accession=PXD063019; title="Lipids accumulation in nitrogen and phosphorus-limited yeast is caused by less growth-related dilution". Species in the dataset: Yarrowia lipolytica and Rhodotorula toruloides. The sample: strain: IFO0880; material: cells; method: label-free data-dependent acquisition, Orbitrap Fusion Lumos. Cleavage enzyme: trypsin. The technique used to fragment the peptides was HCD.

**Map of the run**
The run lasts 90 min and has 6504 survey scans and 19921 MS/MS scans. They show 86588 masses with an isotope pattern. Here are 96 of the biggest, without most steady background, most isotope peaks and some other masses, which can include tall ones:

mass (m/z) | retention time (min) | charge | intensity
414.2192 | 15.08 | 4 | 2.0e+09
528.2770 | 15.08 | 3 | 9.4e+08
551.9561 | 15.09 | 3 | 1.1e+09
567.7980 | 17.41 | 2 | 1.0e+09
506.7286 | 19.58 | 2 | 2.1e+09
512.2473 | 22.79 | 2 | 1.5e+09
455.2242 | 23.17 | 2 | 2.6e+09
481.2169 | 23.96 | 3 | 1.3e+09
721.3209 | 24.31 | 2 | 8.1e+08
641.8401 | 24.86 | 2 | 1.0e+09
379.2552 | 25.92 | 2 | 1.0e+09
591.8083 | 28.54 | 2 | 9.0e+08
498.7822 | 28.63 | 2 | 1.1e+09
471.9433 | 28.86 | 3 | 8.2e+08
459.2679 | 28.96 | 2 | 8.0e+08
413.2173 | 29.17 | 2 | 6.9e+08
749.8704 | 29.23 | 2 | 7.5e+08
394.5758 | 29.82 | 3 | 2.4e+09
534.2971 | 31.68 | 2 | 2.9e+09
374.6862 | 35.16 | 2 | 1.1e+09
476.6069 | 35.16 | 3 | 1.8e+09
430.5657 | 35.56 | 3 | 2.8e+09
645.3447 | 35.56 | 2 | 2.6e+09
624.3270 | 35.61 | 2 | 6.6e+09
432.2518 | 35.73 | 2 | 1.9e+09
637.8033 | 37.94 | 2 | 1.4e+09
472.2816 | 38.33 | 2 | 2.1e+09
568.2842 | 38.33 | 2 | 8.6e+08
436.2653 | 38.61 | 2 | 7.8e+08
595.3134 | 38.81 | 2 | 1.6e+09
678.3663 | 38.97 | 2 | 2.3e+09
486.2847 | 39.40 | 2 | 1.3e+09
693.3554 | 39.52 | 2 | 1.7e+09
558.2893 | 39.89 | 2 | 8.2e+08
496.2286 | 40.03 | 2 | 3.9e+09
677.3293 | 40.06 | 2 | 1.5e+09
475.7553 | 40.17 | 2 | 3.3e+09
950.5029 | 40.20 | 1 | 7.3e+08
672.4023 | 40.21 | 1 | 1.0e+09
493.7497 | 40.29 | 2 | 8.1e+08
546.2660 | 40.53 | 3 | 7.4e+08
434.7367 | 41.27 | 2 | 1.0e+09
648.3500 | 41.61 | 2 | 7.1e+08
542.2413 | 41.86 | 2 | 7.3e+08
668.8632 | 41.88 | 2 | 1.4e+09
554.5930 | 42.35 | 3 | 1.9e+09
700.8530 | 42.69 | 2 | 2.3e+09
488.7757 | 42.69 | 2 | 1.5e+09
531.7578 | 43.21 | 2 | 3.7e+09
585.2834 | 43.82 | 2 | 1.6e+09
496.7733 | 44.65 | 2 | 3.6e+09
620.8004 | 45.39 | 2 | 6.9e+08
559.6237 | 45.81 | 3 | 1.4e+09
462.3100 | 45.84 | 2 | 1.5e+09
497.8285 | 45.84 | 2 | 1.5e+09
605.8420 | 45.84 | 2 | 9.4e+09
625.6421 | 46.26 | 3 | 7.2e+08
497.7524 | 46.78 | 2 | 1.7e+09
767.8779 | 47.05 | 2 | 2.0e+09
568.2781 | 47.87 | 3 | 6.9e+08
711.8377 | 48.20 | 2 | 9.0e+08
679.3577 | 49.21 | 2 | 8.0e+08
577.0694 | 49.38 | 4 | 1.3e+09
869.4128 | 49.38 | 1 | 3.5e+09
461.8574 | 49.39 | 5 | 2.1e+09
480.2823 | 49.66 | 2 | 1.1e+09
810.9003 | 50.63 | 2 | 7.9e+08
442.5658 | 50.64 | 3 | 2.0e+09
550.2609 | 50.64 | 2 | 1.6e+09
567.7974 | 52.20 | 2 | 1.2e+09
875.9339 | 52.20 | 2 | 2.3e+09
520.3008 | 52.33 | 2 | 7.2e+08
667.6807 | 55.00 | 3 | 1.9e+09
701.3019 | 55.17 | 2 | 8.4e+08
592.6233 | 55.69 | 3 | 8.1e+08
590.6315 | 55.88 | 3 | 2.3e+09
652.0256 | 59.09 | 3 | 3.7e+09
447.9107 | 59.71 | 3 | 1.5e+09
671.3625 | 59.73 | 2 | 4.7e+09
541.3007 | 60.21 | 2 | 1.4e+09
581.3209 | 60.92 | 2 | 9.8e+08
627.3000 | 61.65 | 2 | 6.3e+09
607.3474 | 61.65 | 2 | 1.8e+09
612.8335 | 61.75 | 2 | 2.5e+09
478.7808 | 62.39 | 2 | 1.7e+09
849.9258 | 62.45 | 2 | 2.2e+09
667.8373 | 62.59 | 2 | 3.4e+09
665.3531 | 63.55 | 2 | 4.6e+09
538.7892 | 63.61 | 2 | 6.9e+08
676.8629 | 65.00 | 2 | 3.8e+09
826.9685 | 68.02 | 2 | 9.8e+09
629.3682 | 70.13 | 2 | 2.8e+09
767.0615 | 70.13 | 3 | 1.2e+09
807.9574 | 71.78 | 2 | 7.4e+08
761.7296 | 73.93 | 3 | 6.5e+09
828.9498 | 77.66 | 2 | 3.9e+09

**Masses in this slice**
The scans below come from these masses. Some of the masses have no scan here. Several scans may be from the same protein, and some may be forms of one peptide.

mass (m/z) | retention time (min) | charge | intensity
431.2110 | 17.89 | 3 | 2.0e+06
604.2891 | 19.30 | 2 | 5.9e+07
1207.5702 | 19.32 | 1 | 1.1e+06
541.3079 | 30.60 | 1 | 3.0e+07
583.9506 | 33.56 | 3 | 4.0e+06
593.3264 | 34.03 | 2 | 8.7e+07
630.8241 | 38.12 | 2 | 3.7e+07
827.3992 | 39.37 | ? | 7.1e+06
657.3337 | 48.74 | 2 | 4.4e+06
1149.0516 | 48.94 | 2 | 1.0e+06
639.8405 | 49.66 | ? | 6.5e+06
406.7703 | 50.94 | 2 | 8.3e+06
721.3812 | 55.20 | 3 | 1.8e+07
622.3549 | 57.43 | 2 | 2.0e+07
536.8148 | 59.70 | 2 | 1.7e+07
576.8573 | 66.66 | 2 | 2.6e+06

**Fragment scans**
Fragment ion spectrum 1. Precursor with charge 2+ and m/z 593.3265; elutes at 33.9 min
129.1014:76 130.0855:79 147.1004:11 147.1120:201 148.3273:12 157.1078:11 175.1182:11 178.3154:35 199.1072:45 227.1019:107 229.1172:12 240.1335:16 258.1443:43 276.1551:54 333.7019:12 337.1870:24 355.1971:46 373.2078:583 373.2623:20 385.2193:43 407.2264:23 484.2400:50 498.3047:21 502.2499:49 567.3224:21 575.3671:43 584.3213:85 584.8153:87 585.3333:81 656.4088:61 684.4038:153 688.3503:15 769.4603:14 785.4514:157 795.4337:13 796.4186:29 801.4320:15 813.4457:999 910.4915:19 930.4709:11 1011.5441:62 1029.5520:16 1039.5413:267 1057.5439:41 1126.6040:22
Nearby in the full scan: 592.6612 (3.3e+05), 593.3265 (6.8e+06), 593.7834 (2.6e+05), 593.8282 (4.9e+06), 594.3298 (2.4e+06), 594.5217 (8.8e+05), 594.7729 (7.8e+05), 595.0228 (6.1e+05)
Annotation: [(147.11, "y1 +K"), (276.16, "y2 +E"), (373.21, "y3 +P"), (502.25, "y4 +E"), (688.35, "y6 +SV"), (801.43, "y7 +L"), (930.47, "y8 +E"), (1029.55, "y9 +V"), (385.22, "b3 +RVE"), (498.30, "b4 +L"), (585.33, "b5 +S"), (684.40, "b6 +V"), (813.45, "b7 +E"), (407.23, "b7++"), (910.49, "b8 +P"), (1039.54, "b9 +E"), (129.10, "y1-H2O"), (130.09, "y1-NH3"), (258.14, "y2-H2O"), (355.20, "y3-H2O"), (484.24, "y4-H2O"), (1011.54, "y9-H2O"), (567.32, "b5-H2O"), (333.70, "b6-H2O++"), (795.43, "b7-H2O"), (796.42, "b7-NH3"), (656.41, "a6"), (785.45, "a7"), (584.32, "p-H2O++"), (584.82, "p-NH3++"), (199.11, "internal EP-CO"), (227.10, "internal EP"), (229.12, "internal VE")]
Peptide: RVELSVEPEK (99%)

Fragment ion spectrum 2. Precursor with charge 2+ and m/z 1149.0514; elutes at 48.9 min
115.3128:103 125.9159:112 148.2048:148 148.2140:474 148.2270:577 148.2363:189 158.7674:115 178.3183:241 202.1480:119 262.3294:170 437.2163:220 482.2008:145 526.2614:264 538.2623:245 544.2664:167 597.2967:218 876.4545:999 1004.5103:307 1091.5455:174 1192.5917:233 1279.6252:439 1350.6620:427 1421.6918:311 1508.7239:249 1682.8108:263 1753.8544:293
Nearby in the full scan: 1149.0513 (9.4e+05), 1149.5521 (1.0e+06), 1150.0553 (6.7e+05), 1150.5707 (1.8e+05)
Annotation: [(437.22, "y3 +FDR"), (538.26, "y4 +T"), (876.45, "y7 +PQL"), (1004.51, "y8 +Q"), (1091.55, "y9 +S"), (1192.59, "y10 +T"), (1279.63, "y11 +S"), (1350.66, "y12 +A"), (1421.69, "y13 +A"), (1508.72, "y14 +S"), (1682.81, "y16 +SS"), (1753.85, "y17 +A"), (544.27, "b7"), (526.26, "b7-H2O"), (597.30, "b8-H2O")]
Peptide: SAAATAAASSSAASTSQPQLTFDR (99%)

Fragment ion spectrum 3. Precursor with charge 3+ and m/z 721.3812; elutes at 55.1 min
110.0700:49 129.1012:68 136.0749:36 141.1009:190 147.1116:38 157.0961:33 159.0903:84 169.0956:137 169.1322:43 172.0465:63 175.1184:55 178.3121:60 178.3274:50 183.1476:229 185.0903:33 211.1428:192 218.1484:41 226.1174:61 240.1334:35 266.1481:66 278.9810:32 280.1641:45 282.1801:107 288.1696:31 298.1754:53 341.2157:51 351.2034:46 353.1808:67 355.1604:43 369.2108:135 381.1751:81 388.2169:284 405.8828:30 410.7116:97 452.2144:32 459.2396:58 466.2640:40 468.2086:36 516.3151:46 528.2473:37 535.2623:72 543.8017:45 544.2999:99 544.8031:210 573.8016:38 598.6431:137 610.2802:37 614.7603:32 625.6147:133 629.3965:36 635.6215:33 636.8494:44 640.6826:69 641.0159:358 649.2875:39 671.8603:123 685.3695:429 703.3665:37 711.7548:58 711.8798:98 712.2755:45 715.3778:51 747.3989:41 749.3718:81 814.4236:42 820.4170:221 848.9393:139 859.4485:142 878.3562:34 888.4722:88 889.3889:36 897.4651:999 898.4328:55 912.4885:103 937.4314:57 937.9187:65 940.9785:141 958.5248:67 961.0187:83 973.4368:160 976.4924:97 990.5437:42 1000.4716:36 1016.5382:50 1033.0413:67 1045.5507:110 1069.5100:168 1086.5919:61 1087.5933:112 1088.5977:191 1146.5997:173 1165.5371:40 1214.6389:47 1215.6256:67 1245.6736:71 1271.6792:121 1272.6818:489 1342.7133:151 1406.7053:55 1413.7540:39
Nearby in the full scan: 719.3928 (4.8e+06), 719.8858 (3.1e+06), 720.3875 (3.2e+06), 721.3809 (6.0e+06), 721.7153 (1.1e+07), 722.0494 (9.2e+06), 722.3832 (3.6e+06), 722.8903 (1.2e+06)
Annotation: [(147.11, "y1 +K"), (388.22, "y4 +PGS"), (516.32, "y5 +K"), (629.40, "y6 +L"), (859.45, "y8 +DD"), (958.52, "y9 +V"), (1045.55, "y10 +S"), (1146.60, "y11 +T"), (573.80, "y11++"), (1245.67, "y12 +V"), (1342.71, "y13 +P"), (671.86, "y13++"), (1413.75, "y14 +A"), (848.94, "y17++ +PAD"), (897.47, "y18++ +P"), (940.98, "y19++ +S"), (976.49, "y20++ +A"), (1033.04, "y21++ +L"), (211.14, "b2 +PL"), (282.18, "b3 +A"), (369.21, "b4 +S"), (466.26, "b5 +P"), (749.37, "b8 +PAD"), (820.42, "b9 +A"), (1016.54, "b11 +PV"), (129.10, "y1-H2O"), (351.20, "b4-H2O"), (183.15, "a2"), (341.22, "a4"), (715.38, "p-H2O+++"), (141.10, "internal PA-CO"), (157.10, "internal SP-CO"), (169.10, "internal PA"), (185.09, "internal SP"), (266.15, "internal PPA"), (280.16, "internal PVT-H2O"), (298.18, "internal PVT"), (353.18, "internal ASPP"), (355.16, "internal PADA"), (381.18, "internal PPAD"), (452.21, "internal PPADA")]
Peptide: PLASPPADAPVTSVDDLKPGSK (99%)

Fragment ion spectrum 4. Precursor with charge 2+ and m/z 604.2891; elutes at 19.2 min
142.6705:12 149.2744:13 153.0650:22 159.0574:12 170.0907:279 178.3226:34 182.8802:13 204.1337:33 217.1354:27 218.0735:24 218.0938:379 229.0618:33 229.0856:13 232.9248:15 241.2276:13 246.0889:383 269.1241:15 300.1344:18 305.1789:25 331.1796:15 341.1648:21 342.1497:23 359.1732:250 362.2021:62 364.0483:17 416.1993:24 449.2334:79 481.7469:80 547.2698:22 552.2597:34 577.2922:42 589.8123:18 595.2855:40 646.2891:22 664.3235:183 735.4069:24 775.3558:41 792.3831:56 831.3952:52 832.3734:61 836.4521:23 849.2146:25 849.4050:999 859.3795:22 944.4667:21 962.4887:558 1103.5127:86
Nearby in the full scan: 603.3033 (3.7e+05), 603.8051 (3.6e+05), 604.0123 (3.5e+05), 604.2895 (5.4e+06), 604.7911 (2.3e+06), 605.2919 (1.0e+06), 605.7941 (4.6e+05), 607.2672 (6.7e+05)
Annotation: [(204.13, "y2 +GK"), (305.18, "y3 +T"), (362.20, "y4 +G"), (449.23, "y5 +S"), (577.29, "y6 +Q"), (664.32, "y7 +S"), (792.38, "y8 +Q"), (849.41, "y9 +G"), (962.49, "y10 +I"), (481.75, "y10++"), (547.27, "y11++ +M"), (246.09, "b2 +NM"), (359.17, "b3 +I"), (416.20, "b4 +G"), (775.36, "y8-NH3"), (831.40, "y9-H2O"), (832.37, "y9-NH3"), (229.06, "b2-NH3"), (341.16, "b3-H2O"), (342.15, "b3-NH3"), (218.09, "a2"), (331.18, "a3"), (595.29, "p-H2O++")]
Peptide: NMIGQSQSGTGK (99%)

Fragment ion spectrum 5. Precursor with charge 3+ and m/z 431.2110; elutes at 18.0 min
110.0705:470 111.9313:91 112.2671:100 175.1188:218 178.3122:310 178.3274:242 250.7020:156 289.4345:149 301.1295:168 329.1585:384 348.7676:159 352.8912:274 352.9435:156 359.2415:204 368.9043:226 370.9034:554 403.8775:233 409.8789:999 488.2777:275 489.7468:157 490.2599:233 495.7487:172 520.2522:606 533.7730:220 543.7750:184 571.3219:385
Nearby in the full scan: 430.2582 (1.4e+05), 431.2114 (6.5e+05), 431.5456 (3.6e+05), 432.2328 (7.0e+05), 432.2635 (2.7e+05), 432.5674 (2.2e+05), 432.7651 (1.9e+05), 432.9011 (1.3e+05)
Annotation: [(175.12, "y1 +R"), (359.24, "y3 +AI"), (488.28, "y4 +E"), (520.25, "b4"), (329.16, "b5++ +H"), (571.32, "y5-CH4SO"), (409.88, "p-CH4SO+++"), (110.07, "Imm-H")]
Peptide: RSFEHM(ox)EAIR (99%)

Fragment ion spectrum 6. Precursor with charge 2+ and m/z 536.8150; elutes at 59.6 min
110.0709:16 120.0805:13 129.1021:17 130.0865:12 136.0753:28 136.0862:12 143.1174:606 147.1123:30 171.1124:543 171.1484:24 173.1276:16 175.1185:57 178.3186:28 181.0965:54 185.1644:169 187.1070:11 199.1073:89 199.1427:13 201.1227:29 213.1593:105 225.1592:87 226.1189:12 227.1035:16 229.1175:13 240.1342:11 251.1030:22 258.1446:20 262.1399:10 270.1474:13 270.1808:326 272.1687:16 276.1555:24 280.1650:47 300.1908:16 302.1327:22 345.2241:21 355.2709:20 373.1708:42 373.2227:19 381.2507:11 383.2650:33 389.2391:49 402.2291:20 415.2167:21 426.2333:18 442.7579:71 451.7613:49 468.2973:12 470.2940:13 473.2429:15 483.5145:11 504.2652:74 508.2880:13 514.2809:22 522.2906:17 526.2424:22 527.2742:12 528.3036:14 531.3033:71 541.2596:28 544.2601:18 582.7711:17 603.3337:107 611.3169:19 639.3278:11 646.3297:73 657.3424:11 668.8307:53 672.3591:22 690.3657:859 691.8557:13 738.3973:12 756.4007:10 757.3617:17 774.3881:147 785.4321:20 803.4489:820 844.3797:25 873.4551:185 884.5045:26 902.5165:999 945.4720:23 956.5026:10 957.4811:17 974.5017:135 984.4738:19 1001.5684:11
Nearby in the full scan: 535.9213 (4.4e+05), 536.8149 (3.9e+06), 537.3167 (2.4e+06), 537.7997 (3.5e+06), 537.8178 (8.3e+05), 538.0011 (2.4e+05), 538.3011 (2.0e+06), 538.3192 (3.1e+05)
Annotation: [(147.11, "y1 +K"), (276.16, "y2 +E"), (389.24, "y3 +L"), (504.27, "y4 +D"), (603.33, "y5 +V"), (690.37, "y6 +S"), (803.45, "y7 +L"), (402.23, "y7++"), (902.52, "y8 +V"), (451.76, "y8++"), (171.11, "b2 +AV"), (270.18, "b3 +V"), (383.27, "b4 +L"), (470.29, "b5 +S"), (129.10, "y1-H2O"), (130.09, "y1-NH3"), (258.14, "y2-H2O"), (672.36, "y6-H2O"), (785.43, "y7-H2O"), (884.50, "y8-H2O"), (442.76, "y8-H2O++"), (143.12, "a2"), (355.27, "a4"), (528.30, "p-NH3++"), (171.15, "internal VV-CO"), (173.13, "internal LS-CO"), (185.16, "internal VL-CO"), (187.11, "internal SV"), (199.14, "internal VV"), (201.12, "internal LS"), (213.16, "internal VL"), (229.12, "internal DL"), (300.19, "internal VLS"), (302.13, "internal SVD"), (415.22, "internal LSVD")]
Peptide: AVVLSVDLEK (99%)

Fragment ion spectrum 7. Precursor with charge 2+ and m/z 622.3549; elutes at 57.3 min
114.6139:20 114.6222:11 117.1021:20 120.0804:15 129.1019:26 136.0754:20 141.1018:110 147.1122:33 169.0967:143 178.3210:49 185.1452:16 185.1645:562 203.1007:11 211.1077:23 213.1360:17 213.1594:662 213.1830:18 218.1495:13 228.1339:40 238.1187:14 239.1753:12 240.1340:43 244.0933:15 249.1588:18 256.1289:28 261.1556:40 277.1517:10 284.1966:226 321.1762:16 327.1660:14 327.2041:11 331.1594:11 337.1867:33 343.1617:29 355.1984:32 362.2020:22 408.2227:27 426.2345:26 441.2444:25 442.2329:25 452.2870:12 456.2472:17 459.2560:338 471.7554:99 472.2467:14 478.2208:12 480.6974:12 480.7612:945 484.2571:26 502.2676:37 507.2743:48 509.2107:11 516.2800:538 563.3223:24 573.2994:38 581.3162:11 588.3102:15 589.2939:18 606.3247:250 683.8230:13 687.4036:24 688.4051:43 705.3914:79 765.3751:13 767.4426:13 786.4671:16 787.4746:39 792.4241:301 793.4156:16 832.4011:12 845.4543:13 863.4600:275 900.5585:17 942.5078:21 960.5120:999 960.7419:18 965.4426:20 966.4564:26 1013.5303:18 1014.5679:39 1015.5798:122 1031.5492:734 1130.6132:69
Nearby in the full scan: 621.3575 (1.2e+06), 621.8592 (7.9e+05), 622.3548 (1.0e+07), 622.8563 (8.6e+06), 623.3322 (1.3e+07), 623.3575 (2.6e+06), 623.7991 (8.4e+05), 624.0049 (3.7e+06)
Annotation: [(147.11, "y1 +K"), (261.16, "y2 +N"), (362.20, "y3 +T"), (459.26, "y4 +P"), (606.32, "y5 +F"), (705.39, "y6 +V"), (792.42, "y7 +S"), (863.46, "y8 +A"), (960.51, "y9 +P"), (480.76, "y9++"), (1031.55, "y10 +A"), (516.28, "y10++"), (1130.61, "y11 +V"), (213.16, "b2 +IV"), (284.20, "b3 +A"), (452.29, "b5 +PA"), (129.10, "y1-H2O"), (441.24, "y4-H2O"), (442.23, "y4-NH3"), (588.31, "y5-H2O"), (589.29, "y5-NH3"), (845.45, "y8-H2O"), (942.51, "y9-H2O"), (471.76, "y9-H2O++"), (472.25, "y9-NH3++"), (1013.53, "y10-H2O"), (507.27, "y10-H2O++"), (767.44, "b8-H2O"), (185.16, "a2"), (141.10, "internal AP-CO"), (169.10, "internal AP"), (238.12, "internal PAS-H2O"), (240.13, "internal APA"), (256.13, "internal PAS"), (327.17, "internal APAS"), (355.20, "internal PASV"), (502.27, "internal PASVF"), (120.08, "Imm-F")]
Peptide: IVAPASVFPTNK (99%)

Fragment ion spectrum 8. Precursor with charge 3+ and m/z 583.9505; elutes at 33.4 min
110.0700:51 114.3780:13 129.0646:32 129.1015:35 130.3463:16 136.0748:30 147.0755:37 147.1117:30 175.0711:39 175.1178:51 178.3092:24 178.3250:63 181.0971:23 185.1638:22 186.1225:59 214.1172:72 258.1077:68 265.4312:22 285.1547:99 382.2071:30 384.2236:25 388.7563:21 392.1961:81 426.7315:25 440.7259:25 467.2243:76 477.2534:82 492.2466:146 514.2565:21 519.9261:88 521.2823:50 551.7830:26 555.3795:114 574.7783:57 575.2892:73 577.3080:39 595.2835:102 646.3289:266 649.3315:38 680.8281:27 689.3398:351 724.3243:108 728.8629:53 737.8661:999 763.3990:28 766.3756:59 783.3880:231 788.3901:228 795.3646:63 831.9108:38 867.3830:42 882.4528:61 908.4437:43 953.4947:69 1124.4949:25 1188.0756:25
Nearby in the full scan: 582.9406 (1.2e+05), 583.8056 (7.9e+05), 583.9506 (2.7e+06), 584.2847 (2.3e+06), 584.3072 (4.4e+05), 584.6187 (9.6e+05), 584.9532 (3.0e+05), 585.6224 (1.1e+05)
Annotation: [(175.12, "y1 +R"), (467.22, "y3 +YE"), (595.28, "y4 +Q"), (724.32, "y5 +E"), (795.36, "y6 +A"), (908.44, "y7 +L"), (689.34, "y11++"), (737.87, "y12++ +P"), (492.25, "y12+++"), (788.39, "y13++ +T"), (831.91, "y14++ +S"), (175.07, "b2 +SS"), (680.83, "y11-NH3++"), (728.86, "y12-H2O++"), (258.11, "b3-H2O"), (147.08, "a2"), (136.07, "Imm-Y")]
Peptide: SSTPPRTDLAEQYER (99%)

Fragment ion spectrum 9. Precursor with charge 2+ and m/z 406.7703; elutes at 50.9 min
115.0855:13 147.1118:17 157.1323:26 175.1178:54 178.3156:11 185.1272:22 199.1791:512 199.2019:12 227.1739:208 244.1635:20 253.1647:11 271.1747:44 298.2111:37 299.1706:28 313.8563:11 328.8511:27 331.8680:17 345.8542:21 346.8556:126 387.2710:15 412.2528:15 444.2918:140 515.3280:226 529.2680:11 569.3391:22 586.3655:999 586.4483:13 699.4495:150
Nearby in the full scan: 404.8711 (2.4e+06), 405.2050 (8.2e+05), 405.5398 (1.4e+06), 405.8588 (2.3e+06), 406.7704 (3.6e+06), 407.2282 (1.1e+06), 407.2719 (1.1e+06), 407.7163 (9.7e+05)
Annotation: [(175.12, "y1 +R"), (387.27, "y3 +VL"), (444.29, "y4 +G"), (515.33, "y5 +A"), (586.37, "y6 +A"), (699.45, "y7 +L"), (227.17, "b2 +LL"), (298.21, "b3 +A"), (271.17, "y2-NH3"), (569.34, "y6-NH3"), (199.18, "a2"), (157.13, "internal LA-CO"), (185.13, "internal LA"), (299.17, "internal AAGV")]
Peptide: LLAAGVLR (99%)

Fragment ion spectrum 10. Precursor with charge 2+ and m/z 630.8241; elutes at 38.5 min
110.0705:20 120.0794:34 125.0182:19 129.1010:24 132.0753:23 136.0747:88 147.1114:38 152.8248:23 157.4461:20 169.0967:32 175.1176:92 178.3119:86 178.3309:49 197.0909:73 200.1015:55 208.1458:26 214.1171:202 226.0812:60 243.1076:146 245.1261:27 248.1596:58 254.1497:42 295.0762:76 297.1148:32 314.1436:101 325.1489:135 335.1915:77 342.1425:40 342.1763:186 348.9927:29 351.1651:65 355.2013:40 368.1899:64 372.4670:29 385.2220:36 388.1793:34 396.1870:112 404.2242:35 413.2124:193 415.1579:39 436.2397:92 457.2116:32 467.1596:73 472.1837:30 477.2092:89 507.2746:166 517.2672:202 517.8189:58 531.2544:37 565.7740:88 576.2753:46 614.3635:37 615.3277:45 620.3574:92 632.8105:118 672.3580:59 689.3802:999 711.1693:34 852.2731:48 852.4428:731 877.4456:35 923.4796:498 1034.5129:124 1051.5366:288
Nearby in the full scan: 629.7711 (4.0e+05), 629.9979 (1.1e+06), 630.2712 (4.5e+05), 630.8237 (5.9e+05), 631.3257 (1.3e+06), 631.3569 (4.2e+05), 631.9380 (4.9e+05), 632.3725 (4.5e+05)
Annotation: -
Peptide: not identified

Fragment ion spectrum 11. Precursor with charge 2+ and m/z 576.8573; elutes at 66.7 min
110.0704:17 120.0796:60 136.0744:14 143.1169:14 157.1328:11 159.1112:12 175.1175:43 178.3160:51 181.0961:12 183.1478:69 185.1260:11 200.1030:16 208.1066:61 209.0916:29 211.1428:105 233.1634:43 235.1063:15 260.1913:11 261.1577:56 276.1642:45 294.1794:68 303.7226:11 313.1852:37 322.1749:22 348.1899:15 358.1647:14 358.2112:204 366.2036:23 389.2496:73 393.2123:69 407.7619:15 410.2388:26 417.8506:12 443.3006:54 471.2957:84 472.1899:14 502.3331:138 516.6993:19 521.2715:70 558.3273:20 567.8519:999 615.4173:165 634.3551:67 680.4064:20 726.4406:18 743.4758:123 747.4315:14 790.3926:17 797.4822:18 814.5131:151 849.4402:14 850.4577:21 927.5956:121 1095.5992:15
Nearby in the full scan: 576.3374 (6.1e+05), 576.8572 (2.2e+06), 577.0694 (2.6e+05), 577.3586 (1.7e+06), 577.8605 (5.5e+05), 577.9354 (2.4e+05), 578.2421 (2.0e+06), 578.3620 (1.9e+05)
Annotation: [(175.12, "y1 +R"), (276.16, "y2 +T"), (389.25, "y3 +L"), (502.33, "y4 +L"), (615.42, "y5 +I"), (743.48, "y6 +Q"), (814.51, "y7 +A"), (407.76, "y7++"), (927.60, "y8 +I"), (410.24, "b4"), (797.48, "y7-NH3"), (208.11, "b2-H2O"), (209.09, "b2-NH3"), (322.17, "b3-NH3"), (393.21, "b4-NH3"), (521.27, "b5-NH3"), (634.36, "b6-NH3"), (747.43, "b7-NH3"), (567.85, "p-H2O++"), (157.13, "internal IA-CO"), (183.15, "internal PI-CO"), (185.13, "internal IA"), (200.10, "internal AQ"), (211.14, "internal PI"), (313.19, "internal IAQ")]
Peptide: QPIAQILLTR (99%)

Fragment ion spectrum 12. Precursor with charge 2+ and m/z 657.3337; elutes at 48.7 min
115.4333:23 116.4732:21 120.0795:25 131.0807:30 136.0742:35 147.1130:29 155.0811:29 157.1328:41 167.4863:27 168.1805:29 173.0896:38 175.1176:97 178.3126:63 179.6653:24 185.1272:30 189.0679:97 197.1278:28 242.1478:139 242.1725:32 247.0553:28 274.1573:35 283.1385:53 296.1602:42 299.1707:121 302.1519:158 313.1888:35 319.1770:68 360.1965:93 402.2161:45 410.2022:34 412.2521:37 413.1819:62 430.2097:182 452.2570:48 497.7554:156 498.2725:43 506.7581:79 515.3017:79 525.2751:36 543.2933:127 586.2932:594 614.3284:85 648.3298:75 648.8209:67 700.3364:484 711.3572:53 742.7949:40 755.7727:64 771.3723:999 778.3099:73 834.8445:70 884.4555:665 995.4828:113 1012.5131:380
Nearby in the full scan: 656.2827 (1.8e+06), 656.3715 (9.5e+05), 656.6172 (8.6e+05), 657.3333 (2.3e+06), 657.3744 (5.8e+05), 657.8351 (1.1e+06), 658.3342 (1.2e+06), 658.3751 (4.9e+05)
Annotation: [(175.12, "y1 +R"), (360.20, "y3 +GQ"), (586.29, "y5 +PE"), (700.34, "y6 +N"), (771.37, "y7 +A"), (884.46, "y8 +L"), (1012.51, "y9 +Q"), (506.76, "y9++"), (189.07, "b2 +MG"), (302.15, "b3 +I"), (430.21, "b4 +Q"), (543.29, "b5 +L"), (614.33, "b6 +A"), (995.48, "y9-NH3"), (497.76, "y9-H2O++"), (413.18, "b4-NH3"), (525.28, "b5-H2O"), (274.16, "a3"), (402.22, "a4"), (515.30, "a5"), (648.33, "p-H2O++"), (648.82, "p-NH3++"), (157.13, "internal LA-CO"), (185.13, "internal LA"), (242.15, "internal IQ"), (283.14, "internal ANP"), (299.17, "internal GIQ"), (412.25, "internal GIQL")]
Peptide: MGIQLANPEGQR (99%)

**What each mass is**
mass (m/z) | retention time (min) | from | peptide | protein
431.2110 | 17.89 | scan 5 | RSFEHM(ox)EAIR | RNA helicase (A0A061AER2)
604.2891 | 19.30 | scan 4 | NMIGQSQSGTGK | RNA helicase (A0A061AER2)
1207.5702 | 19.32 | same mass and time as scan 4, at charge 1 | NMIGQSQSGTGK | RNA helicase (A0A061AER2)
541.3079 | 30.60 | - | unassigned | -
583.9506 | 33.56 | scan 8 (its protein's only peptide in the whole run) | SSTPPRTDLAEQYER | Altered inheritance of mitochondria protein 41 (A0A0K3CK96) (rests on one peptide)
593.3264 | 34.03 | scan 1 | RVELSVEPEK | U3 snoRNP-associated protein Rrp5 (A0A2T0ABG3)
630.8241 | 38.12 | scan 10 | unassigned | -
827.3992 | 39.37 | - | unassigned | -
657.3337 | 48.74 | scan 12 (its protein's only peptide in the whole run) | MGIQLANPEGQR | RHTO0S06e10704g1_1 (A0A061B3D4) (rests on one peptide)
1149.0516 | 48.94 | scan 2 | SAAATAAASSSAASTSQPQLTFDR | U3 snoRNP-associated protein Rrp5 (A0A2T0ABG3)
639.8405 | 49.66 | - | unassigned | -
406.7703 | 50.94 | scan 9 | LLAAGVLR | Aspartate/glutamate/uridylate kinase (A0A0K3CH36)
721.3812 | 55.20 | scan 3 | PLASPPADAPVTSVDDLKPGSK | U3 snoRNP-associated protein Rrp5 (A0A2T0ABG3)
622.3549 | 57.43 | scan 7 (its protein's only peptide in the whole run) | IVAPASVFPTNK | Nrap protein-domain containing protein (A0A0K3C608) (rests on one peptide)
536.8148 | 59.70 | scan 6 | AVVLSVDLEK | U3 snoRNP-associated protein Rrp5 (A0A2T0ABG3)
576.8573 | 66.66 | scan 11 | QPIAQILLTR | Aspartate/glutamate/uridylate kinase (A0A0K3CH36)

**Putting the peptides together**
- Scans 1, 2, 3 and 6: 4 peptides of U3 snoRNP-associated protein Rrp5 (AAT19DRAFT_14371, A0A2T0ABG3). These scans cover residues 276-285, 827-850, 942-963 and 1108-1117 of its 1560 residues.
- Scans 4 and 5: 2 peptides of RNA helicase (RHTO0S_01e13058g, A0A061AER2). These scans cover residues 123-134 and 439-448 of its 476 residues.
- Scans 9 and 11: 2 peptides of Aspartate/glutamate/uridylate kinase (FGENESH: predicted gene_7.81, A0A0K3CH36). These scans cover residues 102-111 and 364-371 of its 508 residues.